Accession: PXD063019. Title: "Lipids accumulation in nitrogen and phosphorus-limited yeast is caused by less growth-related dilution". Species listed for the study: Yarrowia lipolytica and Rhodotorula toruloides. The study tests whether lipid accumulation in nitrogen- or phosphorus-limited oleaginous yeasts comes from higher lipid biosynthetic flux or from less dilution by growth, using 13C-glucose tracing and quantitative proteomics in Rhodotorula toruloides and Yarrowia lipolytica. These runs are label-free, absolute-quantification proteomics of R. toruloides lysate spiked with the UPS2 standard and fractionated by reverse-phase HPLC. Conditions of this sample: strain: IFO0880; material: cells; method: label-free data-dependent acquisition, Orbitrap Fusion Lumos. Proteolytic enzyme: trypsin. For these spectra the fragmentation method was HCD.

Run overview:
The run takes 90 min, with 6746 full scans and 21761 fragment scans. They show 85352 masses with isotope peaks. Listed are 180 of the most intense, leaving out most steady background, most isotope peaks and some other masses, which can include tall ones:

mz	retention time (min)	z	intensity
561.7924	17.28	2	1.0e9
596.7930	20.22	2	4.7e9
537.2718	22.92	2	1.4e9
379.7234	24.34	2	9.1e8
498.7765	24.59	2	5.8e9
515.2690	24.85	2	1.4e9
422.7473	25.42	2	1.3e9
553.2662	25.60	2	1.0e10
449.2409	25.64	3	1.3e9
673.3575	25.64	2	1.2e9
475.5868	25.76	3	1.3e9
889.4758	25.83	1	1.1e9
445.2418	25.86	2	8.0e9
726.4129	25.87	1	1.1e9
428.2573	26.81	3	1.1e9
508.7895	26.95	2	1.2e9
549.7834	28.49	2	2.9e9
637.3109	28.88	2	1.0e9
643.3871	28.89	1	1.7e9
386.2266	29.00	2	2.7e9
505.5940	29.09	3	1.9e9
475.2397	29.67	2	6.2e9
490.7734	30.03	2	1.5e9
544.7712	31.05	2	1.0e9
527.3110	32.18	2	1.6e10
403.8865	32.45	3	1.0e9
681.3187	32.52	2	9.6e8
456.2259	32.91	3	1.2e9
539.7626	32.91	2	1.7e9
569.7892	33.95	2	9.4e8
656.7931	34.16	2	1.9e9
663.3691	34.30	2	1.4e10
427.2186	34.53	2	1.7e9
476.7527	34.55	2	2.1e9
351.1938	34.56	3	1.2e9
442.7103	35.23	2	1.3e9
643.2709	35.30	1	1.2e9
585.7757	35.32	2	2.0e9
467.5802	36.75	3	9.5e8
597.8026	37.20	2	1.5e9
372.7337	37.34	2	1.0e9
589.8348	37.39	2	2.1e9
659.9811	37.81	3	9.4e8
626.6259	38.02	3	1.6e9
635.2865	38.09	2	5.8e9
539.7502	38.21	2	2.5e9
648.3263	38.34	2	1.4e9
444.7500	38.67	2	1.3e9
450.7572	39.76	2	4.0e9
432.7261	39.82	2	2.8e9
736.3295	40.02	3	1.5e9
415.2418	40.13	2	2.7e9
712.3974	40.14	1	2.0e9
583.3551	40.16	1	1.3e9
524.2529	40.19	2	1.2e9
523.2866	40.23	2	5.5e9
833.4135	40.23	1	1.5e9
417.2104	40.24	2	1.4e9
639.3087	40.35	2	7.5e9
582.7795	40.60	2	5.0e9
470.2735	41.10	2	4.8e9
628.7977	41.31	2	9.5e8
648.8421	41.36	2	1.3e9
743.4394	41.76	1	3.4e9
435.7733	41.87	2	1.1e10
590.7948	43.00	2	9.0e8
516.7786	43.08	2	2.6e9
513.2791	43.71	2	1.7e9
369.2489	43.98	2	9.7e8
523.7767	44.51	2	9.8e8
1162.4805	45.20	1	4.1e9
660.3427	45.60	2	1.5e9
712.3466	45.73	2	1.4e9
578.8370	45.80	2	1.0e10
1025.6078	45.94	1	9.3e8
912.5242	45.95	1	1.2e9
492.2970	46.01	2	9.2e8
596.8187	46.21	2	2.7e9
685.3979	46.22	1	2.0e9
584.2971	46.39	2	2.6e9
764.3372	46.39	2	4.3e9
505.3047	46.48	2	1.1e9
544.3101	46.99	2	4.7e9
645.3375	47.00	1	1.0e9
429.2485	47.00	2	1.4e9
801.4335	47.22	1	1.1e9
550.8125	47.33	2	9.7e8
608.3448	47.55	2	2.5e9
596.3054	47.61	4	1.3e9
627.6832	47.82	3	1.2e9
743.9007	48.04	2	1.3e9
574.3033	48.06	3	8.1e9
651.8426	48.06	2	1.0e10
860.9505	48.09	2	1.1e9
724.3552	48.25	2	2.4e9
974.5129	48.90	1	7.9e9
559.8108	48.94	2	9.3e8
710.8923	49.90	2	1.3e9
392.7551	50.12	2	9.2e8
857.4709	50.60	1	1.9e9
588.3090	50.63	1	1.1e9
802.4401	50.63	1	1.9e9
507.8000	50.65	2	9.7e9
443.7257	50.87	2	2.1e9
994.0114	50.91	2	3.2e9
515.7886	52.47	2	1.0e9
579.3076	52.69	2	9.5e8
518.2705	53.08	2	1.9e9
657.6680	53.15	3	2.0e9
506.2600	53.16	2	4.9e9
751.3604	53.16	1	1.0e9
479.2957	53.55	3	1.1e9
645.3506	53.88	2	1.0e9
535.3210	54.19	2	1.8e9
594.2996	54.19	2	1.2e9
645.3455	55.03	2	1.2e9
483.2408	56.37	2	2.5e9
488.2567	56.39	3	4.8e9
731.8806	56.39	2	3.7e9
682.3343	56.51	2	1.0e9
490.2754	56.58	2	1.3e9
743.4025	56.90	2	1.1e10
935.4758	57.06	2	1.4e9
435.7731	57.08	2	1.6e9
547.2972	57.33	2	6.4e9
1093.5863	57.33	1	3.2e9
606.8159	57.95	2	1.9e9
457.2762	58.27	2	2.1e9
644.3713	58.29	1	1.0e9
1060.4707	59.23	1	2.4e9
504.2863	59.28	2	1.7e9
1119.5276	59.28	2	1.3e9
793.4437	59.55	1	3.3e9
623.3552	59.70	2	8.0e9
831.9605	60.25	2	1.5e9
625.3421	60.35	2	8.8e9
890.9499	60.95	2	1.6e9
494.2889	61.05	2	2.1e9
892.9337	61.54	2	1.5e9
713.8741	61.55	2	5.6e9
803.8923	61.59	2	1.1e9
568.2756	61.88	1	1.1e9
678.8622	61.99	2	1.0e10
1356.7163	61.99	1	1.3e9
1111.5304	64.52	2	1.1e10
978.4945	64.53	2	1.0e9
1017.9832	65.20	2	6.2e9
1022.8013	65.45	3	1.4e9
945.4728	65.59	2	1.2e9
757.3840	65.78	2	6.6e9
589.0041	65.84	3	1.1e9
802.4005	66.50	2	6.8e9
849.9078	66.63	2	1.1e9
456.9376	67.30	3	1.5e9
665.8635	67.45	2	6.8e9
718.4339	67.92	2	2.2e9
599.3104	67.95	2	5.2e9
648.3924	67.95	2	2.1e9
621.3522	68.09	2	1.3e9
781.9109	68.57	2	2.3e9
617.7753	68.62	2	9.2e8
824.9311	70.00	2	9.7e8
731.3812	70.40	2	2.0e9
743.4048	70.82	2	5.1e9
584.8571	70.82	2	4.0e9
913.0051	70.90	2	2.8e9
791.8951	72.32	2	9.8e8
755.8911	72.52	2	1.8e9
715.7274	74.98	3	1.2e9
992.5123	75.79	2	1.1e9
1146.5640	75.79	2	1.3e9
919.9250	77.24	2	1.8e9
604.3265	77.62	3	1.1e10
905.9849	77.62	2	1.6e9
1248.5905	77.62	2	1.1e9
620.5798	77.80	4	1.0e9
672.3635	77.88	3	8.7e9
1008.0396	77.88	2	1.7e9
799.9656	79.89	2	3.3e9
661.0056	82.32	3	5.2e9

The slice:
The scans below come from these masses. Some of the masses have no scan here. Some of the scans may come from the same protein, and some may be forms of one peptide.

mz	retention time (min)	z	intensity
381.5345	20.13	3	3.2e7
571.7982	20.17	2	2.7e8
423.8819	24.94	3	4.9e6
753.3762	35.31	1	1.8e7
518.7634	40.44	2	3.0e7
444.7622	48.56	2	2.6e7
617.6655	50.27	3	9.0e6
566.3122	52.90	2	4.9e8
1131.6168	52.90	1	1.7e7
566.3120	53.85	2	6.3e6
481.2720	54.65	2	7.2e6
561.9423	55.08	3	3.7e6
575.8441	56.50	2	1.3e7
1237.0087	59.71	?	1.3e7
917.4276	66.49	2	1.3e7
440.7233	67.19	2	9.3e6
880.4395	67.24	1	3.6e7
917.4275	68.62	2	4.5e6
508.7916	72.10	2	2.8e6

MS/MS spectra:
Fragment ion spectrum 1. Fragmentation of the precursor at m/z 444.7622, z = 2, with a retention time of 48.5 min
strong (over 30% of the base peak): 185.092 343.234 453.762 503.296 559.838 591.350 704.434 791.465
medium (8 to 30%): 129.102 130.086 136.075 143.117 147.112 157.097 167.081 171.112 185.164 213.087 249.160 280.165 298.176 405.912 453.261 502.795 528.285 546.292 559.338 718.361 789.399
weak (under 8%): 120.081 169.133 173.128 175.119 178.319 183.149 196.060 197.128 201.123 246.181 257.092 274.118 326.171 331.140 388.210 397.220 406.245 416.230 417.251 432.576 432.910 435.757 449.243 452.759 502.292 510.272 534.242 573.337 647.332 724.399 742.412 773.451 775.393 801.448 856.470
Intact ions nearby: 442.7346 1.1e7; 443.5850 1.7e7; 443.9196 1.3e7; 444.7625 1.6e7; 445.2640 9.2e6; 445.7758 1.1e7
Peptide: PSIFTPVK - 99%
From: Large ribosomal subunit protein mL59 domain-containing protein (FGENESH: predicted gene_1.215, A0A0K3C462)
Assignments:
791.465	y7
185.092	b2
704.434	y6
343.234	y3
591.350	y5
147.112	y1
157.097	a2
546.292	b5
280.165	b3-H2O
130.086	y1-NH3
167.081	b2-H2O
528.285	b5-H2O
129.102	y1-H2O
298.176	b3
120.081	immonium F
773.451	y7-H2O
435.757	precursor-H2O^2+
197.128	int. PV
169.133	int. PV-CO
173.128	int. SI-CO
573.337	y5-H2O
742.412	b7
246.181	y2
201.123	int. SI
724.399	b7-H2O

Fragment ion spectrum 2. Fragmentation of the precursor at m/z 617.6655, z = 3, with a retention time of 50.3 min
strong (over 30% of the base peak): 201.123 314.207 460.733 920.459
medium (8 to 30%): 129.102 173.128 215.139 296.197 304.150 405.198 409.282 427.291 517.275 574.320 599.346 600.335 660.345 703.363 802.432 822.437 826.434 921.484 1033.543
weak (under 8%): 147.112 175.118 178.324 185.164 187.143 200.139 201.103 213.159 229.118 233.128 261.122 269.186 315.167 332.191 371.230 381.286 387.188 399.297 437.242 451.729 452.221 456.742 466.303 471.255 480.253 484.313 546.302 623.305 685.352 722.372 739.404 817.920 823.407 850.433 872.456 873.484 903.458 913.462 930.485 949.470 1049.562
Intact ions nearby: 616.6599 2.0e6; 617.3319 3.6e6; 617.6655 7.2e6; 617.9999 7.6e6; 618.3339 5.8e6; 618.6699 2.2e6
Peptide: no peptide assigned

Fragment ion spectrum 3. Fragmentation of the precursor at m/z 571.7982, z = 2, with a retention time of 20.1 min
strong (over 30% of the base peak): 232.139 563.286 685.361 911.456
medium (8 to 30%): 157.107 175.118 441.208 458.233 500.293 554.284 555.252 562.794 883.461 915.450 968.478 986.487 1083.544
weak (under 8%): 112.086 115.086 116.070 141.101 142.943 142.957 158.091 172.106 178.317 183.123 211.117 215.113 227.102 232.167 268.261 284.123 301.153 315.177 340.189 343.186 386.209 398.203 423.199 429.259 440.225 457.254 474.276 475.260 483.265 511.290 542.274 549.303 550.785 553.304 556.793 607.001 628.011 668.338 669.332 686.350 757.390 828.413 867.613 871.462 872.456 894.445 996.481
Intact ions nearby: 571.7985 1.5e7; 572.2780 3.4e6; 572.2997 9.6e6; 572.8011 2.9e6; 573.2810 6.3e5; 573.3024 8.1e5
Peptide: RASAADLPEGR - 99%
From: Large ribosomal subunit protein mL59 domain-containing protein (FGENESH: predicted gene_1.215, A0A0K3C462)
Assignments:
563.286	precursor-NH3^2+
232.139	y2
911.456	b9
685.361	b7
986.487	y10
562.794	precursor-H2O^2+
555.252	b6-NH3
175.118	y1
441.208	y4-NH3
968.478	b10
458.233	y4
883.461	a9
915.450	y9
157.107	y1-H2O
554.284	y5-NH3
215.113	y2-NH3
686.350	y6
227.102	int. PE
828.413	y8
757.390	y7
158.091	y1-NH3
211.117	b2-NH3
668.338	b7-NH3
457.254	b5
112.086	immonium R-NH3
553.304	y5-H2O
894.445	b9-NH3
284.123	int. PEG
315.177	b3
343.186	b7^2+
440.225	b5-NH3
669.332	y6-NH3
386.209	b4

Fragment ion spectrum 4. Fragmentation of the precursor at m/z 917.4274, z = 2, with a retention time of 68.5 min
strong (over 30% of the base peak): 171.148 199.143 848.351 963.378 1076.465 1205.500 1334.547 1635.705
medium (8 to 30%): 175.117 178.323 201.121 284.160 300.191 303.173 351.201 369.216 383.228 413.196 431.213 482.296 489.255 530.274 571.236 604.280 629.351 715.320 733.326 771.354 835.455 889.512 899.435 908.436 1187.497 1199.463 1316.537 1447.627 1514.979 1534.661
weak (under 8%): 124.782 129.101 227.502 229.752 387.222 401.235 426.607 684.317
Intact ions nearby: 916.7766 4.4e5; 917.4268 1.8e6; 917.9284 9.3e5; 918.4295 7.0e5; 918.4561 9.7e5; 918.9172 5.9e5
Peptide: VVTSLEELDDEDWQR - 99%
From: FGENESH: predicted gene_9.27 protein (FGENESH: predicted gene_9.27, A0A0K3CK73)
Assignments:
1334.547	y10
963.378	y7
1205.500	y9
1076.465	y8
1635.705	y13
171.148	a2
848.351	y6
199.143	b2
1534.661	y12
1447.627	y11
733.326	y5
489.255	y3
1316.537	y10-H2O
604.280	y4
482.296	b5-H2O
175.117	y1
369.216	b4-H2O
715.320	y5-H2O
629.351	b6
431.213	int. TSLE
201.121	int. VT
300.191	b3
1187.497	y9-H2O
303.173	y2
387.222	b4
401.235	int. VTSL

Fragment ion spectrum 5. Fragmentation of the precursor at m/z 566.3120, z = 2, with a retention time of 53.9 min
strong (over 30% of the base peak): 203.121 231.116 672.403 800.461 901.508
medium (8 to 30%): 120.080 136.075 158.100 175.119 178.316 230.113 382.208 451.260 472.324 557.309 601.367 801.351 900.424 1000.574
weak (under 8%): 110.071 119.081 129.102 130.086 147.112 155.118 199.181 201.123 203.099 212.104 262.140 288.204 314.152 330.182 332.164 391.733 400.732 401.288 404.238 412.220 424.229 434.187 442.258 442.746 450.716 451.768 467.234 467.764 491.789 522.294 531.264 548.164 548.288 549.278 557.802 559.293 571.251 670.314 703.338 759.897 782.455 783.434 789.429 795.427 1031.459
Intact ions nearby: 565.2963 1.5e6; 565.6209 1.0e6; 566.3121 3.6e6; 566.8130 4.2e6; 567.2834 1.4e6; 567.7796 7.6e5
Peptide: MVTQAEALLR - 99%
From: Large ribosomal subunit protein mL59 domain-containing protein (FGENESH: predicted gene_1.215, A0A0K3C462)
Assignments:
901.508	y8
203.121	a2
672.403	y6
231.116	b2
800.461	y7
601.367	y5
557.309	precursor-H2O^2+
451.260	y8^2+
230.113	int. TQ
472.324	y4
1000.574	y9
175.119	y1
332.164	b3
442.746	y8-NH3^2+
783.434	y7-NH3
288.204	y2
491.789	y9-H2O^2+
531.264	b5
201.123	int. VT
391.733	y7-H2O^2+
401.288	y3
212.104	int. TQ-H2O
400.732	y7^2+
314.152	b3-H2O
782.455	y7-H2O
442.258	y8-H2O^2+
557.802	precursor-NH3^2+

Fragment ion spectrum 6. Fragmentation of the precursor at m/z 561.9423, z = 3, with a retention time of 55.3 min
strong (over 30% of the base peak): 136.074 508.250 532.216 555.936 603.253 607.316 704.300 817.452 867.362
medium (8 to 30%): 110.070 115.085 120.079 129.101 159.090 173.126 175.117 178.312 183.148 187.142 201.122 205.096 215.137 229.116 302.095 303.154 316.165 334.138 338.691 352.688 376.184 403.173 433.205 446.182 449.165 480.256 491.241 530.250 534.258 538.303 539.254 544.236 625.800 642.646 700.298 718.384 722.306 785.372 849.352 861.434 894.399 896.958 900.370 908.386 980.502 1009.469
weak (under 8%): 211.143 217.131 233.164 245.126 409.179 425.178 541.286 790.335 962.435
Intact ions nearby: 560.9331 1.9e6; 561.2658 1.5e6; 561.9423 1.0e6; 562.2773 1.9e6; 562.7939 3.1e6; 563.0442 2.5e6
Peptide: VGDHVVPLYTAEC(nem)R - 99%
From: S-(hydroxymethyl)glutathione dehydrogenase (RHTO0S_08e01442g, A0A061B927)
Assignments:
704.300	y5
136.074	immonium Y
607.316	b6
817.452	b8
603.253	y4
867.362	y6
555.936	precursor-H2O^3+
508.250	b5
532.216	y3
352.688	b7^2+
849.352	y6-H2O
403.173	y2
530.250	y8-H2O^2+
175.117	y1
110.070	immonium H
183.148	int. PL-CO
539.254	y8^2+
205.096	b4^2+
129.101	a2
480.256	a5
962.435	y7-H2O
409.179	b4
425.178	y6-H2O^2+
541.286	b10^2+
211.143	int. PL

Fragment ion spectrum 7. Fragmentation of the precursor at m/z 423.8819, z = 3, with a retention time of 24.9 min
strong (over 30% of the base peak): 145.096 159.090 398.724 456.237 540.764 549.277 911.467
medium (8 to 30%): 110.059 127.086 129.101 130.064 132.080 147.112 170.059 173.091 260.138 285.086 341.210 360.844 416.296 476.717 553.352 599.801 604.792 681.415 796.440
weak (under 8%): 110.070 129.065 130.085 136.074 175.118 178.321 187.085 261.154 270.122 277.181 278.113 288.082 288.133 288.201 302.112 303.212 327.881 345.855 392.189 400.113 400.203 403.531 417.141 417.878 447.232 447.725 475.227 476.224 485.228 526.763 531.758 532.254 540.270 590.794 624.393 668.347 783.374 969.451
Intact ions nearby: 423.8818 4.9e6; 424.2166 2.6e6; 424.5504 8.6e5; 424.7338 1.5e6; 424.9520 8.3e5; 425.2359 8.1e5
Peptide: ATWDDGAHLRK - 99%
From: BY PROTMAP: gi|342321017|gb|EGU12955.1| Proteophosphoglycan ppg4 [Rhodotorula glutinis ATCC 204091] (FGENESH: predicted gene_5.505, A0A0K3CBH1)
Assignments:
549.277	y9^2+
456.237	y8^2+
540.764	y9-NH3^2+
159.090	immonium W
145.096	a2
398.724	y7^2+
911.467	y8
341.210	y6^2+
173.091	b2
681.415	y6
599.801	y10^2+
796.440	y7
553.352	y4
260.138	int. TW-CO
129.101	y1-H2O
416.296	y3
147.112	y1
540.270	y9-H2O^2+
447.232	y8-H2O^2+
417.878	precursor-H2O^3+
110.070	immonium H
400.203	y10^3+
303.212	y2
277.181	y4^2+
447.725	y8-NH3^2+
288.133	int. TW
270.122	int. TW-H2O
590.794	y10-H2O^2+
302.112	int. WD
624.393	y5
130.085	y1-NH3
417.141	int. WDD
288.082	int. DDG
129.065	int. GA

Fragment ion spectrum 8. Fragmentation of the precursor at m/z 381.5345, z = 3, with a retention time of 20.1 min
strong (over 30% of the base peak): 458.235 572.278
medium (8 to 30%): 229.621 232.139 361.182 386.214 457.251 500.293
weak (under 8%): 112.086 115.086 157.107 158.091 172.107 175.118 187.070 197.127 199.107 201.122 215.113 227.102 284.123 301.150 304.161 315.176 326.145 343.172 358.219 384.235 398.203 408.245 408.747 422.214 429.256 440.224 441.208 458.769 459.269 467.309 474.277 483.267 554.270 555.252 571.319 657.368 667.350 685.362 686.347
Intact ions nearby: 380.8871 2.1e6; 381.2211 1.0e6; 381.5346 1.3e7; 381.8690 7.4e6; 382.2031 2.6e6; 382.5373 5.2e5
The same neutral mass as scan 3, in a different charge state and at about the same time. The peaks in common include scan 3's b3, b4, b5, b7, y1, y2, y4 and y6.
Peptide: RASAADLPEGR - 99%
From: Large ribosomal subunit protein mL59 domain-containing protein (FGENESH: predicted gene_1.215, A0A0K3C462)
Assignments:
572.278	b6
458.235	y4
229.621	y4^2+
232.139	y2
361.182	y3
457.251	b5
386.214	b4
175.118	y1
685.362	b7
555.252	b6-NH3
441.208	y4-NH3
440.224	b5-NH3
199.107	int. PE-CO
227.102	int. PE
429.256	a5
571.319	y5
358.219	a4
686.347	y6
343.172	y3-H2O
158.091	b3^2+
215.113	y2-NH3
301.150	int. ASAA
315.176	b3
667.350	b7-H2O
657.368	a7
187.070	int. AD
157.107	y1-H2O
284.123	int. PEG
112.086	immonium R-NH3
554.270	b6-H2O

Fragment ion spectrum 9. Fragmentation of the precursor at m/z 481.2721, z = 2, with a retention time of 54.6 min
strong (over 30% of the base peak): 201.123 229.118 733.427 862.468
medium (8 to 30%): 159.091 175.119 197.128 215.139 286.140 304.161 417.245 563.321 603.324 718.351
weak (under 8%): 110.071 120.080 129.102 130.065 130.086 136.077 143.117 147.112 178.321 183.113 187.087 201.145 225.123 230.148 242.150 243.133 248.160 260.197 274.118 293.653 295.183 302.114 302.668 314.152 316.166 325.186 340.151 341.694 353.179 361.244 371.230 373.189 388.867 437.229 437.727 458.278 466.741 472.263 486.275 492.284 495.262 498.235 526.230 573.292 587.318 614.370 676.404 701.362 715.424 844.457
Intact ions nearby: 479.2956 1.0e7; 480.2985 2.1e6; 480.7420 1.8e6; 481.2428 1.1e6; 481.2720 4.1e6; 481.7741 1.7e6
Peptide: VEGLAMLTK - 99%
From: Man(5)GlcNAc(2)-PP-dolichol translocation protein RFT1 (FGENESH: predicted gene_13.104, A0A0K3CN63)
Assignments:
733.427	y7
201.123	a2
862.468	y8
229.118	b2
215.139	int. LT
563.321	y5
197.128	int. LT-H2O
286.140	b3
844.457	y8-H2O
492.284	y4
361.244	y3
147.112	y1
248.160	y2
129.102	y1-H2O
676.404	y6
373.189	int. GLAM
242.150	int. GLA
130.086	y1-NH3
472.263	precursor-H2O^2+
316.166	int. LAM
230.148	y2-H2O

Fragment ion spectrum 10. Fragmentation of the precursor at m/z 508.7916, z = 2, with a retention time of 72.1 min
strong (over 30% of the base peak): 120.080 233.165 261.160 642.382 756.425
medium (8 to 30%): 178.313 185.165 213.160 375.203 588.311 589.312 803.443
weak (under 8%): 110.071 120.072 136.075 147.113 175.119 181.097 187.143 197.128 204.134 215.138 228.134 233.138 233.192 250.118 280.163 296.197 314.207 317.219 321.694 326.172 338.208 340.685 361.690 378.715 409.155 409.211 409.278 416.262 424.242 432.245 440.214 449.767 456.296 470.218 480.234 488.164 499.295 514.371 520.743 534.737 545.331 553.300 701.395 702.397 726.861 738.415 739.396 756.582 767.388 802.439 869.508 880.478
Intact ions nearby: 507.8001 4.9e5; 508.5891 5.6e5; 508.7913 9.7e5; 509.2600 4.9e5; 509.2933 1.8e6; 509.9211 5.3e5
Peptide: FINPLDLGK - 99%
From: S-(hydroxymethyl)glutathione dehydrogenase (RHTO0S_08e01442g, A0A061B927)
Assignments:
756.425	y7
233.165	a2
642.382	y6
120.080	immonium F
261.160	b2
375.203	b3
317.219	y3
378.715	y7^2+
869.508	y8
440.214	int. NPLD
326.172	int. PLD
321.694	y6^2+
739.396	y7-NH3
432.245	y4
228.134	int. IN
147.113	y1
204.134	y2
738.415	y7-H2O
545.331	y5

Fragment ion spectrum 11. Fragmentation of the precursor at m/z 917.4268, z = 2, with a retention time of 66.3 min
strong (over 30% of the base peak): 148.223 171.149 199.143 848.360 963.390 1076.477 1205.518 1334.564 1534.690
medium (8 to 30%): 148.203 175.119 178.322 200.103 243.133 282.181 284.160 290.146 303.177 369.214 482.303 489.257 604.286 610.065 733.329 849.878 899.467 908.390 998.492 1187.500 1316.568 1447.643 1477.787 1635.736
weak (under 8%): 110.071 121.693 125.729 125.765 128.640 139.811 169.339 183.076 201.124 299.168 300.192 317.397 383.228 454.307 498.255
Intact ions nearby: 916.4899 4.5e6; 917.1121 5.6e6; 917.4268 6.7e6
The same precursor as scan 4, but 2 min earlier. Shared peaks include scan 4's y6, y7, y8, y9, y10, y11, y12 and y13.
Peptide: VVTSLEELDDEDWQR - 99%
From: FGENESH: predicted gene_9.27 protein (FGENESH: predicted gene_9.27, A0A0K3CK73)
Assignments:
1334.564	y10
963.390	y7
1205.518	y9
1076.477	y8
171.149	a2
1534.690	y12
199.143	b2
848.360	y6
489.257	y3
1635.736	y13
1447.643	y11
1316.568	y10-H2O
369.214	b4-H2O
175.119	y1
482.303	b5-H2O
604.286	y4
733.329	y5
303.177	y2
1187.500	y9-H2O
282.181	b3-H2O
300.192	b3
201.124	int. VT

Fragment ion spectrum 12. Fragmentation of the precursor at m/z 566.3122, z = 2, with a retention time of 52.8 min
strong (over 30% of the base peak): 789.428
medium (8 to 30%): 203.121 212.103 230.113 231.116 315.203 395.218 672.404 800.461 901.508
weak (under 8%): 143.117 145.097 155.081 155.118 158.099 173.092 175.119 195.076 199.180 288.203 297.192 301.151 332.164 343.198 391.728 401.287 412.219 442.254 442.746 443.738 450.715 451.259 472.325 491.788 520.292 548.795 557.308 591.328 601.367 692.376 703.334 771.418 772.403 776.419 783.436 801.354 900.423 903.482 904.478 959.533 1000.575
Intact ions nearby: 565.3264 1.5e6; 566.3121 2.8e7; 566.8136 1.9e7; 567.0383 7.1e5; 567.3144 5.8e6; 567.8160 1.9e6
Same precursor as scan 5. The peaks in common include that scan's y3, y4, y5, y6, y7, y8, y8^2+ and y9.
Peptide: MVTQAEALLR - 99%
From: Large ribosomal subunit protein mL59 domain-containing protein (FGENESH: predicted gene_1.215, A0A0K3C462)
Assignments:
901.508	y8
203.121	a2
672.404	y6
231.116	b2
800.461	y7
601.367	y5
557.308	precursor-H2O^2+
451.259	y8^2+
472.325	y4
175.119	y1
1000.575	y9
332.164	b3
442.746	y8-NH3^2+
288.203	y2
401.287	y3
491.788	y9-H2O^2+
783.436	y7-NH3
301.151	int. TQA
391.728	y7-H2O^2+
442.254	y8-H2O^2+
Looks chimeric with: ATGIPTATLMR [z=2] - b2 173.092, b3 230.113, b4 343.198, y4 520.292, y5 591.328, y6 692.376, y7 789.428, y9 959.533

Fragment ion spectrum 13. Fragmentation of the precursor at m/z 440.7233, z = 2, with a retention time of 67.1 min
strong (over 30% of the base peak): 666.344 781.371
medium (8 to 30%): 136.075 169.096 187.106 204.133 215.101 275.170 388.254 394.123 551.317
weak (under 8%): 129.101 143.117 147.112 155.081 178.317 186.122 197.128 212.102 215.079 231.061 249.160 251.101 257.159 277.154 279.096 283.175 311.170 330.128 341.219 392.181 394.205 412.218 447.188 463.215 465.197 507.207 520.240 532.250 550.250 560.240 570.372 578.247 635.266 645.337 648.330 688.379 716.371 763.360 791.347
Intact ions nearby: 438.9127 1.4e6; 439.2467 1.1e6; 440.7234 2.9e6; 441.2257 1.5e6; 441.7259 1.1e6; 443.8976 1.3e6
Peptide: VDDYLAGK - 99%
From: S-(hydroxymethyl)glutathione dehydrogenase (RHTO0S_08e01442g, A0A061B927)
Assignments:
781.371	y7
666.344	y6
275.170	y3
187.106	a2
215.101	b2
551.317	y5
136.075	immonium Y
204.133	y2
388.254	y4
394.123	int. DDY
330.128	b3
507.207	int. DDYL
763.360	y7-H2O
392.181	int. DYL
279.096	int. DY
129.101	y1-H2O
147.112	y1
251.101	int. DY-CO
186.122	y2-H2O
463.215	int. DYLA
277.154	int. YL
648.330	y6-H2O
231.061	int. DD
249.160	int. YL-CO
257.159	y3-H2O

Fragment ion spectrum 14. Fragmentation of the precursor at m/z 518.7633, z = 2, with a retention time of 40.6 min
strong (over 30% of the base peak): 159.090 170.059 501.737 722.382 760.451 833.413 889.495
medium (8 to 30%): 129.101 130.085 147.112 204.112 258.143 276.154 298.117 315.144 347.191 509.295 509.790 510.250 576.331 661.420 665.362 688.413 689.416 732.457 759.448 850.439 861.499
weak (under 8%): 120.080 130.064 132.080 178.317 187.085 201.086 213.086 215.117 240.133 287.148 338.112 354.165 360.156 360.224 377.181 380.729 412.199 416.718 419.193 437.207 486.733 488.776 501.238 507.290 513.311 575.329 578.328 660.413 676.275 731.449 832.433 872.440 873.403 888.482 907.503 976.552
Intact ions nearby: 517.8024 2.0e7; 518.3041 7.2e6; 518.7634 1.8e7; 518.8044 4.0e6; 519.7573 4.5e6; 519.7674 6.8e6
Peptide: WQGSAFGGVK - 99%
From: S-(hydroxymethyl)glutathione dehydrogenase (RHTO0S_08e01442g, A0A061B927)
Assignments:
722.382	y8
833.413	y9-NH3
159.090	immonium W
147.112	y1
298.117	b2-NH3
850.439	y9
129.101	y1-H2O
315.144	b2
130.085	y1-NH3
510.250	precursor-NH3^2+
665.362	y7
416.718	y9-H2O^2+
360.224	y4
507.290	y5
120.080	immonium F
578.328	y6
287.148	a2
832.433	y9-H2O

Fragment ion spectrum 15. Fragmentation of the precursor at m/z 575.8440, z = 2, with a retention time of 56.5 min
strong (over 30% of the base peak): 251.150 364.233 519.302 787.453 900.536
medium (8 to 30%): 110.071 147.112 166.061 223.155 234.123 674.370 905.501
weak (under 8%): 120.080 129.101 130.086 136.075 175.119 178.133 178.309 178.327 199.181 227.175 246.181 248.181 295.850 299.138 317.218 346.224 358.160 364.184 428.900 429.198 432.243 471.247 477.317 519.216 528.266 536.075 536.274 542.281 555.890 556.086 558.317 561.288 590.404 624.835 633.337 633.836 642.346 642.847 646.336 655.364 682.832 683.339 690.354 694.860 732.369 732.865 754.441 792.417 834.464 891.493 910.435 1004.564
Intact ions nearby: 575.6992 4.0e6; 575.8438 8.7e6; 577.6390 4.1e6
Peptide: LHIILEDAVK - 99%
From: General negative regulator of transcription subunit 1 (Rt10032_c17g5878, A0A511KNE0)
Assignments:
251.150	b2
900.536	y8
787.453	y7
519.302	y9^2+
364.233	b3
223.155	a2
674.370	y6
110.071	immonium H
147.112	y1
905.501	b8
317.218	y3
561.288	y5
130.086	y1-NH3
432.243	y4
477.317	b4
834.464	b7
129.101	y1-H2O
429.198	int. LEDA
590.404	b5
346.224	b3-H2O
227.175	int. II
358.160	int. LED
246.181	y2
471.247	int. ILED
199.181	int. II-CO

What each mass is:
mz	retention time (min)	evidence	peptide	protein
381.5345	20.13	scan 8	RASAADLPEGR	Large ribosomal subunit protein mL59 domain-containing protein (A0A0K3C462)
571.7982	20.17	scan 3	RASAADLPEGR	Large ribosomal subunit protein mL59 domain-containing protein (A0A0K3C462)
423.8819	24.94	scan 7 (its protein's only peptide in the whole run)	ATWDDGAHLRK	BY PROTMAP: gi|342321017|gb|EGU12955.1| Proteophosphoglycan ppg4 [Rhodotorula glutinis ATCC 204091] (A0A0K3CBH1) (rests on one peptide)
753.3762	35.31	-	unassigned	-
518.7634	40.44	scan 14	WQGSAFGGVK	S-(hydroxymethyl)glutathione dehydrogenase (A0A061B927)
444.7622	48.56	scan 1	PSIFTPVK	Large ribosomal subunit protein mL59 domain-containing protein (A0A0K3C462)
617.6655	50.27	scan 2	unassigned	-
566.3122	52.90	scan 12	MVTQAEALLR	Large ribosomal subunit protein mL59 domain-containing protein (A0A0K3C462)
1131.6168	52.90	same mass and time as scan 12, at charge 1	MVTQAEALLR	Large ribosomal subunit protein mL59 domain-containing protein (A0A0K3C462)
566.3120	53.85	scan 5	MVTQAEALLR	Large ribosomal subunit protein mL59 domain-containing protein (A0A0K3C462)
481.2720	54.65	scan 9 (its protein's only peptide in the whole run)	VEGLAMLTK	Man(5)GlcNAc(2)-PP-dolichol translocation protein RFT1 (A0A0K3CN63) (rests on one peptide)
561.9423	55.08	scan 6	VGDHVVPLYTAEC(nem)R	S-(hydroxymethyl)glutathione dehydrogenase (A0A061B927)
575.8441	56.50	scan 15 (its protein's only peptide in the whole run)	LHIILEDAVK	General negative regulator of transcription subunit 1 (A0A511KNE0) (rests on one peptide)
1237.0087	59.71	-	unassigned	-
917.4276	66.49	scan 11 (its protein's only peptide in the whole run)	VVTSLEELDDEDWQR	FGENESH: predicted gene_9.27 protein (A0A0K3CK73) (rests on one peptide)
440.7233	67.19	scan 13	VDDYLAGK	S-(hydroxymethyl)glutathione dehydrogenase (A0A061B927)
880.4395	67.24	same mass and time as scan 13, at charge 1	VDDYLAGK	S-(hydroxymethyl)glutathione dehydrogenase (A0A061B927)
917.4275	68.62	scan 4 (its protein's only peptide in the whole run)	VVTSLEELDDEDWQR	FGENESH: predicted gene_9.27 protein (A0A0K3CK73) (rests on one peptide)
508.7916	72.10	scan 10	FINPLDLGK	S-(hydroxymethyl)glutathione dehydrogenase (A0A061B927)

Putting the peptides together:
- Scans 1, 3, 5, 8 and 12: 3 peptides of Large ribosomal subunit protein mL59 domain-containing protein (FGENESH: predicted gene_1.215, A0A0K3C462). These scans cover residues 9-18, 44-51 and 92-102 of its 183 residues.
- Scans 6, 10, 13 and 14: 4 peptides of S-(hydroxymethyl)glutathione dehydrogenase (RHTO0S_08e01442g, A0A061B927). These scans cover residues 88-101, 243-251, 319-328 and 337-344 of its 381 residues.